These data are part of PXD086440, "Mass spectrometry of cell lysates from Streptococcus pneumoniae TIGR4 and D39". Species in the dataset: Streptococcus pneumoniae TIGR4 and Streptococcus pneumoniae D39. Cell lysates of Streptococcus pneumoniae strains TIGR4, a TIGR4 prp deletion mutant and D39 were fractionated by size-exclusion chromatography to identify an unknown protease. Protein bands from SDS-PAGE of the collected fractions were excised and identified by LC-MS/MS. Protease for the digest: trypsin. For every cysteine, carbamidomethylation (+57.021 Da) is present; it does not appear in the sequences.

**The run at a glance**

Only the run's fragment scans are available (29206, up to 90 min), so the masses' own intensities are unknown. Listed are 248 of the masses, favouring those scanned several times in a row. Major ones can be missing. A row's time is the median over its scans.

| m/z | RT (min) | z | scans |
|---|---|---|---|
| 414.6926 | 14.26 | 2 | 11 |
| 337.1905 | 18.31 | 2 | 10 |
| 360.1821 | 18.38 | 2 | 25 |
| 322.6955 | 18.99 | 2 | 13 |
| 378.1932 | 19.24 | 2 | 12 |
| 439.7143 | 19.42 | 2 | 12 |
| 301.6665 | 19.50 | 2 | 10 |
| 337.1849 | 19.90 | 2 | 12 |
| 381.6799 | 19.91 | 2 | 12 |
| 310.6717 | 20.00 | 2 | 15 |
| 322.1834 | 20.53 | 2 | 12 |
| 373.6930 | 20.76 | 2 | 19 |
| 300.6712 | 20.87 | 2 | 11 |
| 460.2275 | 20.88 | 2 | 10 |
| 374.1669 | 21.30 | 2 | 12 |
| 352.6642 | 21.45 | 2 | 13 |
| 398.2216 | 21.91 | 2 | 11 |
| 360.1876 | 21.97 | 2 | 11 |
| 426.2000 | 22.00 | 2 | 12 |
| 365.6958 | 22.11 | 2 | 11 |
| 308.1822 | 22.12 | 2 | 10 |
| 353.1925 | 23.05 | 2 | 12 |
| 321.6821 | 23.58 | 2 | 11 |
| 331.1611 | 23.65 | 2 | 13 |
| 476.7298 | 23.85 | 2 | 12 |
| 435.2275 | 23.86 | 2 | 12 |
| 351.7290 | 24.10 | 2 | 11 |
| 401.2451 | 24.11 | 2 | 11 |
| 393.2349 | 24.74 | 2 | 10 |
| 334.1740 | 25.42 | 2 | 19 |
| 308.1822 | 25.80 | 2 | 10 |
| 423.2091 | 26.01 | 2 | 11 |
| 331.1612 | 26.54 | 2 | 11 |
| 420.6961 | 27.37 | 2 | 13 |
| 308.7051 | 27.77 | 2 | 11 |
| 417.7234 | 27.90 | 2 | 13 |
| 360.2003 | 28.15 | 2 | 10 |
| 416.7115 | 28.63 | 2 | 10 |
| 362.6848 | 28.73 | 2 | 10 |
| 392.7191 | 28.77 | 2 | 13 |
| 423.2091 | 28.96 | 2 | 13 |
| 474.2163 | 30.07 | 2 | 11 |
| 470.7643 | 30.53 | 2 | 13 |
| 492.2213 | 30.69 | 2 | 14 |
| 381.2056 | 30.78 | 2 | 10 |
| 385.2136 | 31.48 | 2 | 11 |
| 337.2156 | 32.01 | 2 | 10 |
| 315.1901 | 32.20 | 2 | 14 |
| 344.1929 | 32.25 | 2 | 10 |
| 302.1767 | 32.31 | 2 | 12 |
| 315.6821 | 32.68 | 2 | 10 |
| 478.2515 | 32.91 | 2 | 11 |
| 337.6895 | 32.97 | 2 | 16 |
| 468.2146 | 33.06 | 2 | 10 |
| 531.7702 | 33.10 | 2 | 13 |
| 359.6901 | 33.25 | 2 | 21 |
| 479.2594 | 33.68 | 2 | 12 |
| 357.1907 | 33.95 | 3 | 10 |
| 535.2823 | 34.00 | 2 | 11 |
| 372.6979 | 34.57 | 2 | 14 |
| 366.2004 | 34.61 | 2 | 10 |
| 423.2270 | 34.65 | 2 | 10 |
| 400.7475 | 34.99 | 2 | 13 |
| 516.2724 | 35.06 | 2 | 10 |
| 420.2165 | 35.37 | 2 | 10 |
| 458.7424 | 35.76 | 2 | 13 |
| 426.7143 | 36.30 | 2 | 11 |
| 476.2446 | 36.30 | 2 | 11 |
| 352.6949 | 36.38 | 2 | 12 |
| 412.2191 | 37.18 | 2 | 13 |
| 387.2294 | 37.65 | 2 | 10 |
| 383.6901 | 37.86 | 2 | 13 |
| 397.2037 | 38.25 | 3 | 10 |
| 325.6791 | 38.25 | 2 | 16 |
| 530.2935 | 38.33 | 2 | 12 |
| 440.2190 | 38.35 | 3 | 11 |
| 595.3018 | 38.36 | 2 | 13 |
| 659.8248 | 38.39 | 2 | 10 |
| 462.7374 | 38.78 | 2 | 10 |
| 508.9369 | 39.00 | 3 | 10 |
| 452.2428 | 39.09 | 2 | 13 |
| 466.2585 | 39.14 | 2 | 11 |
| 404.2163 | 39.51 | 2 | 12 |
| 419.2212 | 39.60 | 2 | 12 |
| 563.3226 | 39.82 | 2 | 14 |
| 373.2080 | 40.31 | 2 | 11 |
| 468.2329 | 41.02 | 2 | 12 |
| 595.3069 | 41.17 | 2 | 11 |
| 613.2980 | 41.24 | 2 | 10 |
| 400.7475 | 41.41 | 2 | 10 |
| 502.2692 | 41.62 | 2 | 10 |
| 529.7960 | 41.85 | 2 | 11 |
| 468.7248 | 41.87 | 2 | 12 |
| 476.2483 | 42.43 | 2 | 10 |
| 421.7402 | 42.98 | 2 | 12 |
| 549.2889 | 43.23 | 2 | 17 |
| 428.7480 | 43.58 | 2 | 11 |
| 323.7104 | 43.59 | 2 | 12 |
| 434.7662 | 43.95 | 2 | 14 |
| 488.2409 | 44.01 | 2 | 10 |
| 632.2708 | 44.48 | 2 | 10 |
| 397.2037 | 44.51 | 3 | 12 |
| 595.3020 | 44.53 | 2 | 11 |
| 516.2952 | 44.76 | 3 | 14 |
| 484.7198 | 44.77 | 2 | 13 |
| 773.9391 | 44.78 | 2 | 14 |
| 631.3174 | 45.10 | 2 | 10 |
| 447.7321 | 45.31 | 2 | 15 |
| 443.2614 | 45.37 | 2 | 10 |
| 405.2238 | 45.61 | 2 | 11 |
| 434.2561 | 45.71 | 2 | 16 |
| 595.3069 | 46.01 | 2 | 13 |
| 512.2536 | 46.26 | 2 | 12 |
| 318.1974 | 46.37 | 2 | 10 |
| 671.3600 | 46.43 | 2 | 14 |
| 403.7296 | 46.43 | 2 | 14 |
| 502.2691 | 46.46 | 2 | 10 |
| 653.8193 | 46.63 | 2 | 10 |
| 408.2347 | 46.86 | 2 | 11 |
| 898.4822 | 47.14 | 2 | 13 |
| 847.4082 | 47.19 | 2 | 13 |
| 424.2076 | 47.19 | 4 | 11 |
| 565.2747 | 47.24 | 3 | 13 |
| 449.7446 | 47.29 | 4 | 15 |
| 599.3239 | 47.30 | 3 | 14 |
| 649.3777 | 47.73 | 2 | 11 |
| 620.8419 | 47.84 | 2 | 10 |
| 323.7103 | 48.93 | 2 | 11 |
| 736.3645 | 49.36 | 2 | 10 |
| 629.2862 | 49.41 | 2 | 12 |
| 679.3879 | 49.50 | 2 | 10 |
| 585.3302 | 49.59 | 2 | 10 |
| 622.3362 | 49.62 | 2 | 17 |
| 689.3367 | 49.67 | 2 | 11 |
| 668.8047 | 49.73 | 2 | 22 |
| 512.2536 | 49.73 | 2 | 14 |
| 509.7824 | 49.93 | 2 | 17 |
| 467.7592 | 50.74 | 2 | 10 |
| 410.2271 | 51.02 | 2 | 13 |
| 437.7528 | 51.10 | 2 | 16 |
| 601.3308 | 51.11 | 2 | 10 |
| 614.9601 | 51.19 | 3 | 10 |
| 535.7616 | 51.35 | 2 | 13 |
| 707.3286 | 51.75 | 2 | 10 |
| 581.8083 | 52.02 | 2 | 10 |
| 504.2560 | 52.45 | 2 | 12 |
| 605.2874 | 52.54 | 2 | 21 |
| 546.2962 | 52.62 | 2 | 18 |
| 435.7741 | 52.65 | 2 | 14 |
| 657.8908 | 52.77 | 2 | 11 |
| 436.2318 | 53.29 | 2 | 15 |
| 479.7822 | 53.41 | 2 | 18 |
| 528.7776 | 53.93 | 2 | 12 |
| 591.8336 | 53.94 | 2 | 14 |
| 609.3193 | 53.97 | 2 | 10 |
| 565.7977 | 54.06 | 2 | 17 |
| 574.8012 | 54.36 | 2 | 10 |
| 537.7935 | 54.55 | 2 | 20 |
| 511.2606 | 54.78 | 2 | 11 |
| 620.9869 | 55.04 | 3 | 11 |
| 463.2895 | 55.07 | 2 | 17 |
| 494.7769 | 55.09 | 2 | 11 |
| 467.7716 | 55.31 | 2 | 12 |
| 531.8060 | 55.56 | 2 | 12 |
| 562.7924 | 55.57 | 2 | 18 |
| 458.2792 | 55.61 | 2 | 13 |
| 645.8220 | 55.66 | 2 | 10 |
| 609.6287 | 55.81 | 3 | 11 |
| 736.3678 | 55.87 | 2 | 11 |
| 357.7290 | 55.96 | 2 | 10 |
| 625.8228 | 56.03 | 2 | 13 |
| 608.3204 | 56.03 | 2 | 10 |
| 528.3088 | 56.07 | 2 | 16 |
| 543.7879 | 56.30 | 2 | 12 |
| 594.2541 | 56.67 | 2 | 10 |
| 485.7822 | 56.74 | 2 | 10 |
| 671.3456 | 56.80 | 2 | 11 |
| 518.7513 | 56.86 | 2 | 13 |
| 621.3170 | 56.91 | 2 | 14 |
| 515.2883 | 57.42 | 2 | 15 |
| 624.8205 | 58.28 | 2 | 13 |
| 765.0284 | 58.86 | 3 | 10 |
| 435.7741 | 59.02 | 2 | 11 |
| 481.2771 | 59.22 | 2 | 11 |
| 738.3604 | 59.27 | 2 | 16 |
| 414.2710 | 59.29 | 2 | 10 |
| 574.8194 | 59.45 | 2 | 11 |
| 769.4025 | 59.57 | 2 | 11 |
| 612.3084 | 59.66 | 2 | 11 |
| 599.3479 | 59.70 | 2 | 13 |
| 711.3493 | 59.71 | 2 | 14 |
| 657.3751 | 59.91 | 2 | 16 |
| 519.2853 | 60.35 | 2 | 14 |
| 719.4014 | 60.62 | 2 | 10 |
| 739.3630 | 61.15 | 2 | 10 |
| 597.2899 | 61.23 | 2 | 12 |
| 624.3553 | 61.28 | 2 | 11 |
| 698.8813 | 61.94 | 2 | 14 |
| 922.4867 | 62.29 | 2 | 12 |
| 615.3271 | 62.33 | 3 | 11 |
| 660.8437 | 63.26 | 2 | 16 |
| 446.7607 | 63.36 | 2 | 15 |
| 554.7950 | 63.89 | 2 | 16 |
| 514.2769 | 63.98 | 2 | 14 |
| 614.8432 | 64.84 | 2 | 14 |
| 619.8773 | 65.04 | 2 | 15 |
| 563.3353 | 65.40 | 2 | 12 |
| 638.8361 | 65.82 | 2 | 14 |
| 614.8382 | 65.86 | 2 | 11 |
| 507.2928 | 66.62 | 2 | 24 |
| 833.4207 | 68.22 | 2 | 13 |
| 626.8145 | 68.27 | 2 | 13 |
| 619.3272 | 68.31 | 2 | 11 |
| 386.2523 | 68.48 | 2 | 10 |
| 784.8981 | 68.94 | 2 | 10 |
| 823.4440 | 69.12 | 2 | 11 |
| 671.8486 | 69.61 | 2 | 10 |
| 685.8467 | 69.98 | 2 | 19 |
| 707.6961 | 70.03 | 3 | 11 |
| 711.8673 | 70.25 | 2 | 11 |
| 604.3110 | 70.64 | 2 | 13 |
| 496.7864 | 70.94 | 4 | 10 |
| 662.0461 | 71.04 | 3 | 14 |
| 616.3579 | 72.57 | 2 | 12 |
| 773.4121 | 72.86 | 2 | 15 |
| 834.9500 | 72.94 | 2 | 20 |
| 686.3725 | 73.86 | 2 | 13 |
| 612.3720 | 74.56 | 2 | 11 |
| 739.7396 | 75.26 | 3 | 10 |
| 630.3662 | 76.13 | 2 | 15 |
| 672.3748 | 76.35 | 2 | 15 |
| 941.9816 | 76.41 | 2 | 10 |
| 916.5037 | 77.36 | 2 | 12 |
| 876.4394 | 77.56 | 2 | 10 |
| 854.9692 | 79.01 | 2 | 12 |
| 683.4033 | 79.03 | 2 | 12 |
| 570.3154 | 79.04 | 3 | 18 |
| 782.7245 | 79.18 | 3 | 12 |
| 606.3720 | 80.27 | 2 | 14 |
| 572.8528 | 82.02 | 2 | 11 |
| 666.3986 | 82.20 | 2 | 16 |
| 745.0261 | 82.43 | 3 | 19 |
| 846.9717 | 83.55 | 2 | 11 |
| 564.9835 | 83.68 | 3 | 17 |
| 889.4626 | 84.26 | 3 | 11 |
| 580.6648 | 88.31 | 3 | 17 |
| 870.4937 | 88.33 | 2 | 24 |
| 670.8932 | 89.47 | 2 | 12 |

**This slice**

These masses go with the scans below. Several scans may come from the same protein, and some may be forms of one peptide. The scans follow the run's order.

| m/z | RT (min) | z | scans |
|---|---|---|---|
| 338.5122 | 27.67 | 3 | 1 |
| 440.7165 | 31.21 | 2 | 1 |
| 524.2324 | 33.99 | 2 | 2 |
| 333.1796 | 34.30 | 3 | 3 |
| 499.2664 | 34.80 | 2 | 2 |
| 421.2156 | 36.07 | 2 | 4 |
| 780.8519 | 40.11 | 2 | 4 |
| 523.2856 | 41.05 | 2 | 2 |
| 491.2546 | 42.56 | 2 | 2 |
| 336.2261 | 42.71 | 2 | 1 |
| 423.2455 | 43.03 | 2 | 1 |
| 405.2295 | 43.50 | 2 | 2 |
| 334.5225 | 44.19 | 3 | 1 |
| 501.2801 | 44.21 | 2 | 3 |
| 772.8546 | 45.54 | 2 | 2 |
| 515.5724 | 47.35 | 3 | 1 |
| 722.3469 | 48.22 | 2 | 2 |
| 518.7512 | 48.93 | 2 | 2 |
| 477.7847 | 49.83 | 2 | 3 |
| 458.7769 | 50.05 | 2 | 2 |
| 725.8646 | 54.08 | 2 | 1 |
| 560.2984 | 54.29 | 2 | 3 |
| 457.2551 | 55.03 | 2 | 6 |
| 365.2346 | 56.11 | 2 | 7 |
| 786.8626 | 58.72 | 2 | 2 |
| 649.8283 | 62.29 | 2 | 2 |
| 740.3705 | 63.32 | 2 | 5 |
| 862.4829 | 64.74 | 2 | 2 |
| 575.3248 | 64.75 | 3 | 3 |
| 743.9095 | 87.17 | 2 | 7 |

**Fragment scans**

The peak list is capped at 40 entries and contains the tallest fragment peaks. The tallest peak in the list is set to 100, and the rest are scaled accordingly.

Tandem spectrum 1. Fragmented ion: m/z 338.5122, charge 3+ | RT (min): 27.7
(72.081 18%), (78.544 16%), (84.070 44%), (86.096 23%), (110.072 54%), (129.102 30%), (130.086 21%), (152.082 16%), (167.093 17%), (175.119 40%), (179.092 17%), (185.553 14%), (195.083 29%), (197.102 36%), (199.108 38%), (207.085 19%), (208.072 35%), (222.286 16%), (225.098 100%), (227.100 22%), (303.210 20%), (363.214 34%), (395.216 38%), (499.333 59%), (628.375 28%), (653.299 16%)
Peak annotations: y1 at 175.12, y2 at 303.21, y6++ at 395.22, b2 at 225.10, y4-CH4SO at 499.33, y5-CH4SO at 628.38, b2-H2O at 207.09, a2 at 197.10, internal PE-CO at 199.11, internal PE at 227.10, imm. L/I at 86.10, imm. H at 110.07
Call: SHPEM(+15.99)IKR (prob. 0.90)
Source protein: Transcription termination/antitermination protein NusA (nusA, A0A0H2ZL13)

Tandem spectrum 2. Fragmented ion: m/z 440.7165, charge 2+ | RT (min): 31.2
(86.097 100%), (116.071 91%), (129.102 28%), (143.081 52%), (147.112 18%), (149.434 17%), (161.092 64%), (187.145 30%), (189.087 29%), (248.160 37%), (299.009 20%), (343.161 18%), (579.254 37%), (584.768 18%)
Peak annotations: y1 at 147.11, y2 at 248.16, y5 at 579.25, b2 at 189.09, y1-H2O at 129.10, a2 at 161.09, imm. L/I at 86.10
Call: STISDETK (prob. 0.99)
Source protein: HTH-type transcriptional regulator MalR (malR, P0A4T1)

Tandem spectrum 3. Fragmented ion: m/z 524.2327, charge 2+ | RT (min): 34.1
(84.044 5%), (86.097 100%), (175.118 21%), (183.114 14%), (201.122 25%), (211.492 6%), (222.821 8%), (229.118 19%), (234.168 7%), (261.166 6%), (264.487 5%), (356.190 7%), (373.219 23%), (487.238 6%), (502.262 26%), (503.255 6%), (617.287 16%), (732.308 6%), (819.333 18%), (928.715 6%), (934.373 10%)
Peak annotations: y1 at 175.12, y3 at 373.22, y4 at 502.26, y5 at 617.29, y6 at 732.31, y7 at 819.33, y8 at 934.37, b2 at 229.12, y3-NH3 at 356.19, a2 at 201.12, imm. E-H2O at 84.04, imm. L/I at 86.10
Call: IDSDDEPTR (prob. 0.99)
Source protein: Phosphate acyltransferase (plsX, Q97TA6)

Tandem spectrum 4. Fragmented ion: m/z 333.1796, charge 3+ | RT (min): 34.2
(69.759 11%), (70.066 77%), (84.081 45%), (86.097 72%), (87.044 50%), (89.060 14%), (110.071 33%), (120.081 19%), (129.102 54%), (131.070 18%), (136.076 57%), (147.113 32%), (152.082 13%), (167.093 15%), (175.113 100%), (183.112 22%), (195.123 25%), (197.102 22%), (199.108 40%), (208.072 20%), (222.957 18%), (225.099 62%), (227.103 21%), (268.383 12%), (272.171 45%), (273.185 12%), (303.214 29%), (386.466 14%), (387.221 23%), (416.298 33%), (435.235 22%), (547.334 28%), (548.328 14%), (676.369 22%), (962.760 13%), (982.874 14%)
Compared with scan 1, this peptide measures about 16.00 Da lighter. Shared peaks include scan 1's b2 and y2. Shifted by that mass, divided by the ion's charge: scan 1's y6++ to 387.22.
Peak annotations: y2 at 303.21, y3 at 416.30, y4 at 547.33, y6++ at 387.22, b2 at 225.10, a2 at 197.10, imm. P at 70.07, imm. K-NH3 at 84.08, imm. L/I at 86.10, imm. H at 110.07
Call: SHPEMIKR (prob. 0.99)
Source protein: Transcription termination/antitermination protein NusA (nusA, A0A0H2ZL13)

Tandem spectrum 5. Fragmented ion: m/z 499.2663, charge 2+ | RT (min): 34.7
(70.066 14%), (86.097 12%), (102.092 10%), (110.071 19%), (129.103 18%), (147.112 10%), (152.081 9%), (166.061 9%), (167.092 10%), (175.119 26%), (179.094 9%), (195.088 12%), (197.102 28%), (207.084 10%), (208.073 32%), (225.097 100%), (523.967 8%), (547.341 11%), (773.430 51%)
Peak annotations: y1 at 175.12, y4 at 547.34, y6 at 773.43, b2 at 225.10, b2-H2O at 207.08, a2 at 197.10, imm. P at 70.07, imm. L/I at 86.10, imm. H at 110.07
Call: SHPEMIKR (prob. 0.90)
Source protein: Transcription termination/antitermination protein NusA (nusA, A0A0H2ZL13)

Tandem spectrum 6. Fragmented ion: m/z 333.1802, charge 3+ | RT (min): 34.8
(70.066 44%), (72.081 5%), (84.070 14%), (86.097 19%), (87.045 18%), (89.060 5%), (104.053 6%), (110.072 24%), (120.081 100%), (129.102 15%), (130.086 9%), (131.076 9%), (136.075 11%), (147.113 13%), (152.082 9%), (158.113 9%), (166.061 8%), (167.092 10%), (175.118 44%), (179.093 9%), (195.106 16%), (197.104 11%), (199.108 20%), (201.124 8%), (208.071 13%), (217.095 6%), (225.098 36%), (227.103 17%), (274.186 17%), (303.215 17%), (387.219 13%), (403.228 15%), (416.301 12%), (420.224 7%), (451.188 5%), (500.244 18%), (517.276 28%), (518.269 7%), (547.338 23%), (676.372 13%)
The same neutral mass as scan 5, at another charge and at about the same time. Shared peaks include scan 5's b2, y1 and y4.
Peak annotations: y1 at 175.12, y2 at 303.22, y3 at 416.30, y4 at 547.34, y5 at 676.37, y6++ at 387.22, b2 at 225.10, b4 at 451.19, b4-H2O++ at 217.10, a2 at 197.10, internal PE-CO at 199.11, internal PE at 227.10, imm. P at 70.07, imm. L/I at 86.10, imm. M at 104.05, imm. H at 110.07
Call: SHPEMIKR (prob. 0.99)
Source protein: Transcription termination/antitermination protein NusA (nusA, A0A0H2ZL13)

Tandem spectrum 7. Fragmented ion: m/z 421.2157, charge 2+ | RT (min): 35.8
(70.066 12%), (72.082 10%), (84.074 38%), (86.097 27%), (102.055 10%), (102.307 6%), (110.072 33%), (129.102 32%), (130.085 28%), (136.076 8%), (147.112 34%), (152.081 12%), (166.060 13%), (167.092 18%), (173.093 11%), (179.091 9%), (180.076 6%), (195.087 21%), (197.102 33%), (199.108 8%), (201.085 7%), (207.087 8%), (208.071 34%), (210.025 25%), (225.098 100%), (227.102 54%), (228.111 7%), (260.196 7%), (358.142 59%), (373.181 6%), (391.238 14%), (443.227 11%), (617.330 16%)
Compared with scan 4, this peptide measures about 156.10 Da lighter. Shared peaks include scan 4's b2. Moved by the same mass: scan 4's y2 to 147.11 (y1 here), y3 to 260.20 (y2 here), y4 to 391.24 (y3 here).
Peak annotations: y1 at 147.11, y2 at 260.20, y3 at 391.24, y5 at 617.33, b2 at 225.10, y1-H2O at 129.10, y1-NH3 at 130.09, b2-H2O at 207.09, a2 at 197.10, internal PE-CO at 199.11, internal PE at 227.10, internal PEM at 358.14, imm. P at 70.07, imm. L/I at 86.10, imm. E at 102.06, imm. H at 110.07
Call: SHPEMIK (prob. 0.98)
Source protein: Transcription termination/antitermination protein NusA (nusA, A0A0H2ZL13)

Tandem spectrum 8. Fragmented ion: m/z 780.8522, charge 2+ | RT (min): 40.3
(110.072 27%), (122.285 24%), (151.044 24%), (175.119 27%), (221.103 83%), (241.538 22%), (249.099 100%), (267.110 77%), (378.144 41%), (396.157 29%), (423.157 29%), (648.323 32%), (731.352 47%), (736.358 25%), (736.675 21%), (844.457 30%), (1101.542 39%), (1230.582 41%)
Peak annotations: y1 at 175.12, y6 at 648.32, b2 at 267.11, b3 at 396.16, y8-CH4SO at 844.46, b2-H2O at 249.10, b3-H2O at 378.14, imm. H at 110.07
Call: EHEQEIM(+15.99)SGTVER (prob. 0.90)
Source protein: Transcription termination/antitermination protein NusA (nusA, A0A0H2ZL13)

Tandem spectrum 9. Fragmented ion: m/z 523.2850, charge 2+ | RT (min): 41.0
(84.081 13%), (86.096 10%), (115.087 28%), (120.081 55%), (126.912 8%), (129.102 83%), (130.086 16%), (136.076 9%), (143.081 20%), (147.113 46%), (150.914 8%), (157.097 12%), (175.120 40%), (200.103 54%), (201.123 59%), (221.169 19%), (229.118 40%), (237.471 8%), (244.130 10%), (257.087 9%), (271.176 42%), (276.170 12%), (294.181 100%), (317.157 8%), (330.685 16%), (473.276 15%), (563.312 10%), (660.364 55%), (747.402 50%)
Peak annotations: y1 at 175.12, y2 at 276.17, y5 at 563.31, y6 at 660.36, y6++ at 330.69, y7 at 747.40, b2 at 143.08, b3 at 200.10, a2 at 115.09, internal GVS at 244.13
Call: AAGVSPSTVTR (prob. 0.99)
Source protein: HTH-type transcriptional regulator MalR (malR, P0A4T1)

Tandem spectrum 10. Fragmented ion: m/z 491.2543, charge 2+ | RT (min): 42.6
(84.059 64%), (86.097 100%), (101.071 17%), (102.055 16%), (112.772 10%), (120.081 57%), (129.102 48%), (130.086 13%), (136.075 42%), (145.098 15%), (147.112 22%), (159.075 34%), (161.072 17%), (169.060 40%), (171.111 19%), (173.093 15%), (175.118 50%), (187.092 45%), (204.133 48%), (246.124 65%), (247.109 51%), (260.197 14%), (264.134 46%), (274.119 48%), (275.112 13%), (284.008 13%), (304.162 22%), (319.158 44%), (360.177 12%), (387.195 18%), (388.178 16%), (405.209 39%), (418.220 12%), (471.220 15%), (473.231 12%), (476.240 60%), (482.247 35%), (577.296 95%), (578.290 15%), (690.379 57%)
Peak annotations: y1 at 175.12, y2 at 304.16, y4 at 476.24, y6 at 690.38, b3 at 405.21, b5 at 577.30, y3-NH3 at 388.18, y7-H2O++ at 418.22, b2-H2O at 274.12, b3-H2O at 387.20, a1 at 101.07, a2 at 264.13, precursor-H2O++ at 482.25, internal TA-CO at 145.10, internal TA at 173.09, imm. L/I at 86.10, imm. E at 102.06, imm. Y at 136.08
Call: QYLTATER (prob. 0.99)
Source protein: Phosphate acyltransferase (plsX, Q97TA6)

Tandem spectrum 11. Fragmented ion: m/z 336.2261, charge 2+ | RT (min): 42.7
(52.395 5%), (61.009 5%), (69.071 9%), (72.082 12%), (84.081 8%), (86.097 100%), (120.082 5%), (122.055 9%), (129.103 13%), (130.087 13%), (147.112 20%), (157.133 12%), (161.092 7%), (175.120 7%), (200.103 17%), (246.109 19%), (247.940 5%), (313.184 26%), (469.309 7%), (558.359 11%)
Peak annotations: -
Call: unassigned

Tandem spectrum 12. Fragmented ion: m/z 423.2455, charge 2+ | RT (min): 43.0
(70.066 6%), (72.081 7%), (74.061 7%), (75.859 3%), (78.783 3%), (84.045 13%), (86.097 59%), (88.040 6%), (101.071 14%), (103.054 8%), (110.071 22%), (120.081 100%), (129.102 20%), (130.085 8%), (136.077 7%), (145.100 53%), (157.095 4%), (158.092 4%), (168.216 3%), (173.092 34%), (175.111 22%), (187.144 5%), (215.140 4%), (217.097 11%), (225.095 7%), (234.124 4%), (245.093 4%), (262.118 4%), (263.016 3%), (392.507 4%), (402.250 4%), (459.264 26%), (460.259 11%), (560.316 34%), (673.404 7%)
Peak annotations: y4 at 402.25, y5 at 459.26, y6 at 560.32, y7 at 673.40, b2 at 173.09, y1-NH3 at 158.09, a1 at 74.06, a2 at 145.10, internal IT-CO at 187.14, internal IT at 215.14, imm. L/I at 86.10
Call: TAITGGGLR (prob. 0.99)
Source protein: Phosphate acyltransferase (plsX, Q97TA6)

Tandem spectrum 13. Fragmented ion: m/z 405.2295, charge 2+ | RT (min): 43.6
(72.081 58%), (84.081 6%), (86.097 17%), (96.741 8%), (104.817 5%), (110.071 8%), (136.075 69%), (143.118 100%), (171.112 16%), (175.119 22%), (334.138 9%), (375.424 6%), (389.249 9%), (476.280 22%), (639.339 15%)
Peak annotations: y1 at 175.12, y3 at 389.25, y4 at 476.28, y5 at 639.34, b2 at 171.11, a2 at 143.12, imm. V at 72.08, imm. L/I at 86.10, imm. Y at 136.08
Call: AVYSTIR (prob. 0.98)
Source protein: Phosphate acyltransferase (plsX, Q97TA6)

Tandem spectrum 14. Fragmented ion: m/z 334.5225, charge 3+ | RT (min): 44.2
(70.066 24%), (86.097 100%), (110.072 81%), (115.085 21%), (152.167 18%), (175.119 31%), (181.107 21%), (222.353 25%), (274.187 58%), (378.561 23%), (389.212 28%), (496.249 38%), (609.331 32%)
Peak annotations: y1 at 175.12, y4 at 496.25, y5 at 609.33, imm. L/I at 86.10, imm. H at 110.07
Call: LAAHLTGYR (prob. 0.90)
Source protein: Transcription termination/antitermination protein NusA (nusA, A0A0H2ZL13)

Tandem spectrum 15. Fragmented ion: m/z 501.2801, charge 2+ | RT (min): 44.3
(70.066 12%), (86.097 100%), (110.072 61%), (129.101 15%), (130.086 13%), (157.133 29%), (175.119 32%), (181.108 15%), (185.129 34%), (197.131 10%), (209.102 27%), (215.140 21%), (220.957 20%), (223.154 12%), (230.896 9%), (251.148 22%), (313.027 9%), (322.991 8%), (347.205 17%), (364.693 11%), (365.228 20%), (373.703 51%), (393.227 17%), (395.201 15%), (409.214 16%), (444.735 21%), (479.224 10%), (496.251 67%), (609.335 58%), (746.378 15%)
Same neutral mass as scan 14, in a different charge state and at about the same time. Recurring here: scan 14's y1, y4 and y5.
Peak annotations: y1 at 175.12, y3 at 395.20, y4 at 496.25, y5 at 609.34, y6++ at 373.70, y7++ at 409.21, y8++ at 444.74, b2 at 185.13, b4 at 393.23, y4-NH3 at 479.22, y6-H2O++ at 364.69, a2 at 157.13, a4 at 365.23, internal AH-CO at 181.11, internal AH at 209.10, internal LT at 215.14, imm. L/I at 86.10, imm. H at 110.07
Call: LAAHLTGYR (prob. 0.99)
Source protein: Transcription termination/antitermination protein NusA (nusA, A0A0H2ZL13)

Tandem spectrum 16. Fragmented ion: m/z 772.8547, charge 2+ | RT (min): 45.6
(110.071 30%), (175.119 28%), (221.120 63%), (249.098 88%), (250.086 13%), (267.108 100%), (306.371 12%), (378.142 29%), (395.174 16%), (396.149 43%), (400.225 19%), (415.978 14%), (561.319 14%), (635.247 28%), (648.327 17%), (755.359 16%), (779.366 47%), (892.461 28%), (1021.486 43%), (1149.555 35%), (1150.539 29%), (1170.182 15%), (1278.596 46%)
Against scan 8, the neutral mass is about 16.00 Da lighter. The peaks in common include scan 8's b2, b3, y1 and y6.
Peak annotations: y1 at 175.12, y6 at 648.33, y7 at 779.37, y8 at 892.46, y9 at 1021.49, y10 at 1149.56, y11 at 1278.60, b2 at 267.11, b3 at 396.15, b2-H2O at 249.10, b3-H2O at 378.14, b5-H2O at 635.25, imm. H at 110.07
Call: EHEQEIMSGTVER (prob. 0.99)
Source protein: Transcription termination/antitermination protein NusA (nusA, A0A0H2ZL13)

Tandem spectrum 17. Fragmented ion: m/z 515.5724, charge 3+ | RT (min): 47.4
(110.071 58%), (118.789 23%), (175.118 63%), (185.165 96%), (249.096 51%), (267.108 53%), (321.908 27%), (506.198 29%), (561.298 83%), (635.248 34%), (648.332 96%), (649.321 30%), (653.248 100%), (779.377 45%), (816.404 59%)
Same neutral mass as scan 16, at another charge, but 2 min later. The peaks in common include that scan's b2, y1, y6 and y7.
Peak annotations: y1 at 175.12, y5 at 561.30, y6 at 648.33, y7 at 779.38, b2 at 267.11, b5 at 653.25, b2-H2O at 249.10, b4-H2O at 506.20, b5-H2O at 635.25, imm. H at 110.07
Call: EHEQEIMSGTVER (prob. 0.99)
Source protein: Transcription termination/antitermination protein NusA (nusA, A0A0H2ZL13)

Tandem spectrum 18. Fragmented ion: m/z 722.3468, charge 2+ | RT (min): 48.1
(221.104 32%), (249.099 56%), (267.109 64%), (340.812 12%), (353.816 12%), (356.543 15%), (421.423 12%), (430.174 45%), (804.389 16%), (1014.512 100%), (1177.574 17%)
Peak annotations: y7 at 804.39, y9 at 1014.51, y10 at 1177.57, b2 at 267.11, b3 at 430.17, b2-H2O at 249.10
Call: EHYPLSNEEAVR (prob. 0.90)
Source protein: Serine/threonine-protein kinase StkP (stkP, Q04J43)

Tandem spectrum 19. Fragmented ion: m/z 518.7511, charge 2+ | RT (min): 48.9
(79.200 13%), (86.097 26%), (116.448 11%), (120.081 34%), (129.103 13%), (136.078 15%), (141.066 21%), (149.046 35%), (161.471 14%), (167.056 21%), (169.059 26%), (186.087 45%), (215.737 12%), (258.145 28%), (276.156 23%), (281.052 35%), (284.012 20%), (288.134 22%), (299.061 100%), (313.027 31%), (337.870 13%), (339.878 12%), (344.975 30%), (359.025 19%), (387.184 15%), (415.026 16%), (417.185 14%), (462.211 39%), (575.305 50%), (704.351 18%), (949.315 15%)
Peak annotations: y2 at 276.16, y5 at 575.31, y6 at 704.35, b2 at 186.09, y1-H2O at 129.10, y2-H2O at 258.15, y3-H2O at 387.18, b2-NH3 at 169.06, imm. L/I at 86.10, imm. F at 120.08
Call: ANFEIGEEK (prob. 0.99)
Source protein: Serine/threonine-protein kinase StkP (stkP, Q04J43)

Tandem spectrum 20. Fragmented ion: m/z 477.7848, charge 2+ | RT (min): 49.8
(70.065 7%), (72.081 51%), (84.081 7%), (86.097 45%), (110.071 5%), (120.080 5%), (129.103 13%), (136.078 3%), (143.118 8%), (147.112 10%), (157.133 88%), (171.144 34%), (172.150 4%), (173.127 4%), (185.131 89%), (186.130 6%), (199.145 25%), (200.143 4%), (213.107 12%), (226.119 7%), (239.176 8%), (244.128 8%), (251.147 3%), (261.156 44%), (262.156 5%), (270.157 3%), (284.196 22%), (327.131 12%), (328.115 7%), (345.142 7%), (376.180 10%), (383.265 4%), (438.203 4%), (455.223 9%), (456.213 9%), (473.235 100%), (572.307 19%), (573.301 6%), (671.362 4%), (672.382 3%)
Peak annotations: y1 at 147.11, y2 at 261.16, y3 at 376.18, y4 at 473.24, y5 at 572.31, y6 at 671.36, b2 at 185.13, b3 at 284.20, b4 at 383.27, y1-H2O at 129.10, y2-NH3 at 244.13, y4-H2O at 455.22, y4-NH3 at 456.21, a2 at 157.13, internal VV at 199.15, internal PDN at 327.13, imm. P at 70.07, imm. V at 72.08, imm. K-NH3 at 84.08, imm. L/I at 86.10
Call: ALVVVPDNK (prob. 0.99)
Source protein: Transcription termination/antitermination protein NusA (nusA, A0A0H2ZL13)

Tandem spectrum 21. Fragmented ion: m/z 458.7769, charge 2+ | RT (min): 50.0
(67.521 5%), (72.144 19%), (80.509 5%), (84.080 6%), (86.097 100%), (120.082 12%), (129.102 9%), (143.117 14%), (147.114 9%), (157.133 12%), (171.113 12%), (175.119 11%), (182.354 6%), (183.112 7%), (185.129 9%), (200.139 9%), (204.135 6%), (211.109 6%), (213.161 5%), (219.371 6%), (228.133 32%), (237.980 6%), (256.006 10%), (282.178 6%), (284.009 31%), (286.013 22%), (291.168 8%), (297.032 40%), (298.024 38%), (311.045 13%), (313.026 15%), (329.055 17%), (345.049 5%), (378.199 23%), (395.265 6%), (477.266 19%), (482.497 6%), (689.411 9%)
Peak annotations: y1 at 147.11, y2 at 204.14, y3 at 291.17, y4 at 378.20, y5 at 477.27, y7 at 689.41, b2 at 228.13, y1-H2O at 129.10, b2-NH3 at 211.11, a2 at 200.14, imm. K-NH3 at 84.08, imm. L/I at 86.10
Call: INLVVSSGK (prob. 0.99)
Source protein: Serine/threonine-protein kinase StkP (stkP, Q04J43)

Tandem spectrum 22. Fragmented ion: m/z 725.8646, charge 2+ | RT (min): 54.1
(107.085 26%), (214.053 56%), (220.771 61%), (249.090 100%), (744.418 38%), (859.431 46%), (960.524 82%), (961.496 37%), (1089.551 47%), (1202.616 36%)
Peak annotations: y9 at 960.52, y10 at 1089.55, y11 at 1202.62, b2 at 249.09
Call: TM(+15.99)LETDVVAQTAR (prob. 0.90)
Source protein: Phosphate acyltransferase (plsX, Q97TA6)

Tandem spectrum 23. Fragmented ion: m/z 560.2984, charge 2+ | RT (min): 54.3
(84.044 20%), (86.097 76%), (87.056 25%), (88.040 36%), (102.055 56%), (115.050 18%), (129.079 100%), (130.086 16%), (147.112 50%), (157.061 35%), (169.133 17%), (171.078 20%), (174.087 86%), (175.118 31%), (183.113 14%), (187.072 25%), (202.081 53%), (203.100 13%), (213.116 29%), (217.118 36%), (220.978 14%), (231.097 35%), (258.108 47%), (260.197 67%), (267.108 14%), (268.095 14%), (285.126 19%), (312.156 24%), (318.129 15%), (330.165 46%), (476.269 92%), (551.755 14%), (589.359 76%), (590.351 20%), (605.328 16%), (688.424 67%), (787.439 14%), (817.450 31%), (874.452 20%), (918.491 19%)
Peak annotations: y1 at 147.11, y2 at 260.20, y4 at 476.27, y5 at 589.36, y6 at 688.42, b2 at 202.08, y1-NH3 at 130.09, a1 at 87.06, a2 at 174.09, internal TE-CO at 203.10, internal TE at 231.10, internal TEV-H2O at 312.16, internal STE at 318.13, internal TEV at 330.17, imm. E-H2O at 84.04, imm. L/I at 86.10, imm. E at 102.06
Call: NSTEVISELK (prob. 0.99)
Source protein: Serine/threonine-protein kinase StkP (stkP, Q04J43)

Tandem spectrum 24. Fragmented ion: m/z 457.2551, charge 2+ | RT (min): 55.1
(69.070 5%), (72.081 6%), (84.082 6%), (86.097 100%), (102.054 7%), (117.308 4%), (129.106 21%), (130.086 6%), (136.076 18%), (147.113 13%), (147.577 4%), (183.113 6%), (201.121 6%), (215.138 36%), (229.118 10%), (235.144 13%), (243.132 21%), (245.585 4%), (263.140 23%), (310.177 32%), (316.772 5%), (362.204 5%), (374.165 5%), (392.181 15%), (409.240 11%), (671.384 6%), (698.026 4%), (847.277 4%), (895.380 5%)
Peak annotations: y1 at 147.11, y2 at 310.18, y3 at 409.24, y5 at 671.38, b2 at 243.13, y1-NH3 at 130.09, a2 at 215.14, internal EV at 229.12, internal VY-CO at 235.14, internal VY at 263.14, internal EVY at 392.18, imm. V at 72.08, imm. K-NH3 at 84.08, imm. L/I at 86.10, imm. E at 102.05, imm. Y at 136.08
Call: IEVYVYK (prob. 0.95)
Source protein: Transcription termination/antitermination protein NusA (nusA, A0A0H2ZL13)

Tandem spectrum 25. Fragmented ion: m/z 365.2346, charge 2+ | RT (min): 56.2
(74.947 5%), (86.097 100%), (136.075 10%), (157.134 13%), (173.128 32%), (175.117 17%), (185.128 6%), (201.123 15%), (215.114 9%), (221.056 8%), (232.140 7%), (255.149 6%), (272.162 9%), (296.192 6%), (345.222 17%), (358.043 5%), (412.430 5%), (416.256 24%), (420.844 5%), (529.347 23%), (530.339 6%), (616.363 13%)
Peak annotations: y1 at 175.12, y2 at 232.14, y3 at 345.22, y4 at 416.26, y5 at 529.35, b2 at 201.12, y2-NH3 at 215.11, b3-H2O at 296.19, a2 at 173.13, internal LA-CO at 157.13, internal LA at 185.13, imm. L/I at 86.10
Call: LSLAIGR (prob. 0.99)
Source protein: Transcription termination/antitermination protein NusA (nusA, A0A0H2ZL13)

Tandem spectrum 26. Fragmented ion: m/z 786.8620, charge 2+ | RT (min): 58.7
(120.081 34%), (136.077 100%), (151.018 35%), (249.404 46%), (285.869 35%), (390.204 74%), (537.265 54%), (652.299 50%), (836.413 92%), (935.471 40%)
Peak annotations: y3 at 390.20, y4 at 537.27, y5 at 652.30, y7 at 836.41, y8 at 935.47, imm. F at 120.08, imm. Y at 136.08
Call: YGQSDSVAIDFNEK (prob. 0.90)
Source protein: Transcription termination/antitermination protein NusA (nusA, A0A0H2ZL13)

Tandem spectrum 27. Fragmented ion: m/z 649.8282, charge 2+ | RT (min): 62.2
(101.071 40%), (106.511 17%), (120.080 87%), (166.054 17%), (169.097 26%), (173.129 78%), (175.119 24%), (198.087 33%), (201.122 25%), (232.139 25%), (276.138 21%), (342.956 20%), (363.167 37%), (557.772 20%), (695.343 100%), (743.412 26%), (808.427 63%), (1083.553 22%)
Peak annotations: y1 at 175.12, y2 at 232.14, y6 at 695.34, y7 at 808.43, y9 at 1083.55, b3 at 363.17, b2-H2O at 198.09, a1 at 101.07, internal IS-CO at 173.13, internal IS at 201.12, imm. F at 120.08
Call: QSFQISNYVGR (prob. 0.90); alternatively QSFQLSNYVGR (prob. 0.10)
Mass alone cannot separate the I and L versions.
Source protein: Serine/threonine-protein kinase StkP (stkP, Q04J43)

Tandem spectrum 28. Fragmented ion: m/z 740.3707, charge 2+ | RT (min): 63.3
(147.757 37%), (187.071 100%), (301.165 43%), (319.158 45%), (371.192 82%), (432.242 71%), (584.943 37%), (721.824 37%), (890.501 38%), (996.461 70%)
Peak annotations: y3 at 319.16, y4 at 432.24, y9 at 996.46, b2 at 187.07, b4 at 371.19
Call: DALAINSAYELGDK (prob. 0.90)
Source protein: Transcription termination/antitermination protein NusA (nusA, A0A0H2ZL13)

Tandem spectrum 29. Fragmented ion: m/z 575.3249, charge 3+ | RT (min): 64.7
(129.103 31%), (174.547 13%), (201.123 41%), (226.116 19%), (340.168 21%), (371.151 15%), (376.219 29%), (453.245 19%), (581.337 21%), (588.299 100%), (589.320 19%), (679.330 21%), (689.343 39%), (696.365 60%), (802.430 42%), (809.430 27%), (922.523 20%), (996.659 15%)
Peak annotations: y4 at 376.22, y6 at 588.30, y7 at 689.34, y8 at 802.43, b6 at 696.37, b8 at 922.52, y1-H2O at 129.10, b6-NH3 at 679.33, a2 at 201.12, internal PQ at 226.12, internal PQNI at 453.25
Call: DLKPQNILLTPDGTAK (prob. 0.90)
Source protein: Serine/threonine-protein kinase StkP (stkP, Q04J43)

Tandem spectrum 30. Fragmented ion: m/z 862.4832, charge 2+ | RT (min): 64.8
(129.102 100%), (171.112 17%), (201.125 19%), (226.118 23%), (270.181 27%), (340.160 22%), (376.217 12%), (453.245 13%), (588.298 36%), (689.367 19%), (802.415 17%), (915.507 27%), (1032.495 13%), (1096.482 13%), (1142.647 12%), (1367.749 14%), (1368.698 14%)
Same neutral mass as scan 29, at another charge and at about the same time. Shared peaks include scan 29's y4, y6 and y8.
Peak annotations: y4 at 376.22, y6 at 588.30, y8 at 802.42, y9 at 915.51, y11 at 1142.65, y13 at 1367.75, y1-H2O at 129.10, a2 at 201.13, internal PQN at 340.16, internal PQNI at 453.25
Call: DLKPQNILLTPDGTAK (prob. 0.90)
Source protein: Serine/threonine-protein kinase StkP (stkP, Q04J43)

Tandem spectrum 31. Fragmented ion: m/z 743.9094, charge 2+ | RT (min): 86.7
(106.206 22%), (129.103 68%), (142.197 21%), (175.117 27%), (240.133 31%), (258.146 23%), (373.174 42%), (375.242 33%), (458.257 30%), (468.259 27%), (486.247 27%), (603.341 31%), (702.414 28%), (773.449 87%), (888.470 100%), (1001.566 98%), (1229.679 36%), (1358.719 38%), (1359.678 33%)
Peak annotations: y1 at 175.12, y3 at 375.24, y5 at 603.34, y6 at 702.41, y7 at 773.45, y8 at 888.47, y9 at 1001.57, y11 at 1229.68, y12 at 1358.72, b2 at 258.15, b3 at 373.17, b4 at 486.25, b2-H2O at 240.13
Call: KEDIIDAVVESLR (prob. 0.99)
Source protein: Transcription termination/antitermination protein NusA (nusA, A0A0H2ZL13)

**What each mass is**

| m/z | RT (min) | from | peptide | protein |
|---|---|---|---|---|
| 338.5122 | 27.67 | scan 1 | SHPEM(+15.99)IKR | nusA |
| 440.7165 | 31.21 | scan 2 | STISDETK | malR |
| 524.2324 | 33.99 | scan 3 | IDSDDEPTR | plsX |
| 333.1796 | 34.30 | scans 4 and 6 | SHPEMIKR | nusA |
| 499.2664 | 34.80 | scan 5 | SHPEMIKR | nusA |
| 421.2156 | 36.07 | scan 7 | SHPEMIK | nusA |
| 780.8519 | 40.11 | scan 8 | EHEQEIM(+15.99)SGTVER | nusA |
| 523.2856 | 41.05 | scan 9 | AAGVSPSTVTR | malR |
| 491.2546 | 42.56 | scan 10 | QYLTATER | plsX |
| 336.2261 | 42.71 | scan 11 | unlabelled | - |
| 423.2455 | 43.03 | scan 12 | TAITGGGLR | plsX |
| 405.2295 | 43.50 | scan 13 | AVYSTIR | plsX |
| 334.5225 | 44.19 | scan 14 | LAAHLTGYR | nusA |
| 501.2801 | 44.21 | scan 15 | LAAHLTGYR | nusA |
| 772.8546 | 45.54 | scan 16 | EHEQEIMSGTVER | nusA |
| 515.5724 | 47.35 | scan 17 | EHEQEIMSGTVER | nusA |
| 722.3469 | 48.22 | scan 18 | EHYPLSNEEAVR | stkP |
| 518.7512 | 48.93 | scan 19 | ANFEIGEEK | stkP |
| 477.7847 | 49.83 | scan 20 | ALVVVPDNK | nusA |
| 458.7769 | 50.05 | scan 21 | INLVVSSGK | stkP |
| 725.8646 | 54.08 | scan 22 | TM(+15.99)LETDVVAQTAR | plsX |
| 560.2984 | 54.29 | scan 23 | NSTEVISELK | stkP |
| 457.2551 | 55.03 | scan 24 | IEVYVYK | nusA |
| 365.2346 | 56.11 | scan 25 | LSLAIGR | nusA |
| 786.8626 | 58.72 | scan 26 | YGQSDSVAIDFNEK | nusA |
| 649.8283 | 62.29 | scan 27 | QSFQISNYVGR | stkP |
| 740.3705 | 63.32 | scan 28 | DALAINSAYELGDK | nusA |
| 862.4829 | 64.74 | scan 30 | DLKPQNILLTPDGTAK | stkP |
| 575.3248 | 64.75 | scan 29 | DLKPQNILLTPDGTAK | stkP |
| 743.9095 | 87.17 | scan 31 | KEDIIDAVVESLR | nusA |

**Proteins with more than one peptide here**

- Scans 1, 4, 5, 6, 7, 8, 14, 15, 16, 17, 20, 24, 25, 26, 28 and 31: 10 peptides of Transcription termination/antitermination protein NusA (nusA, A0A0H2ZL13). These scans cover residues 20-32, 39-52, 79-92, 132-144, 178-184, 199-206, 319-334 and 341-349 of its 378 residues.
- Scans 2 and 9: 2 peptides of HTH-type transcriptional regulator MalR (malR, P0A4T1). These scans cover residues 11-21 and 27-34 of its 328 residues.
- Scans 3, 10, 12, 13 and 22: 5 peptides of Phosphate acyltransferase (plsX, Q97TA6). These scans cover residues 45-52, 62-70, 248-256, 303-309 and 313-325 of its 330 residues.
- Scans 18, 19, 21, 23, 27, 29 and 30: 6 peptides of Serine/threonine-protein kinase StkP (stkP, Q04J43). These scans cover residues 104-115, 136-151, 390-398, 427-446 and 519-528 of its 659 residues.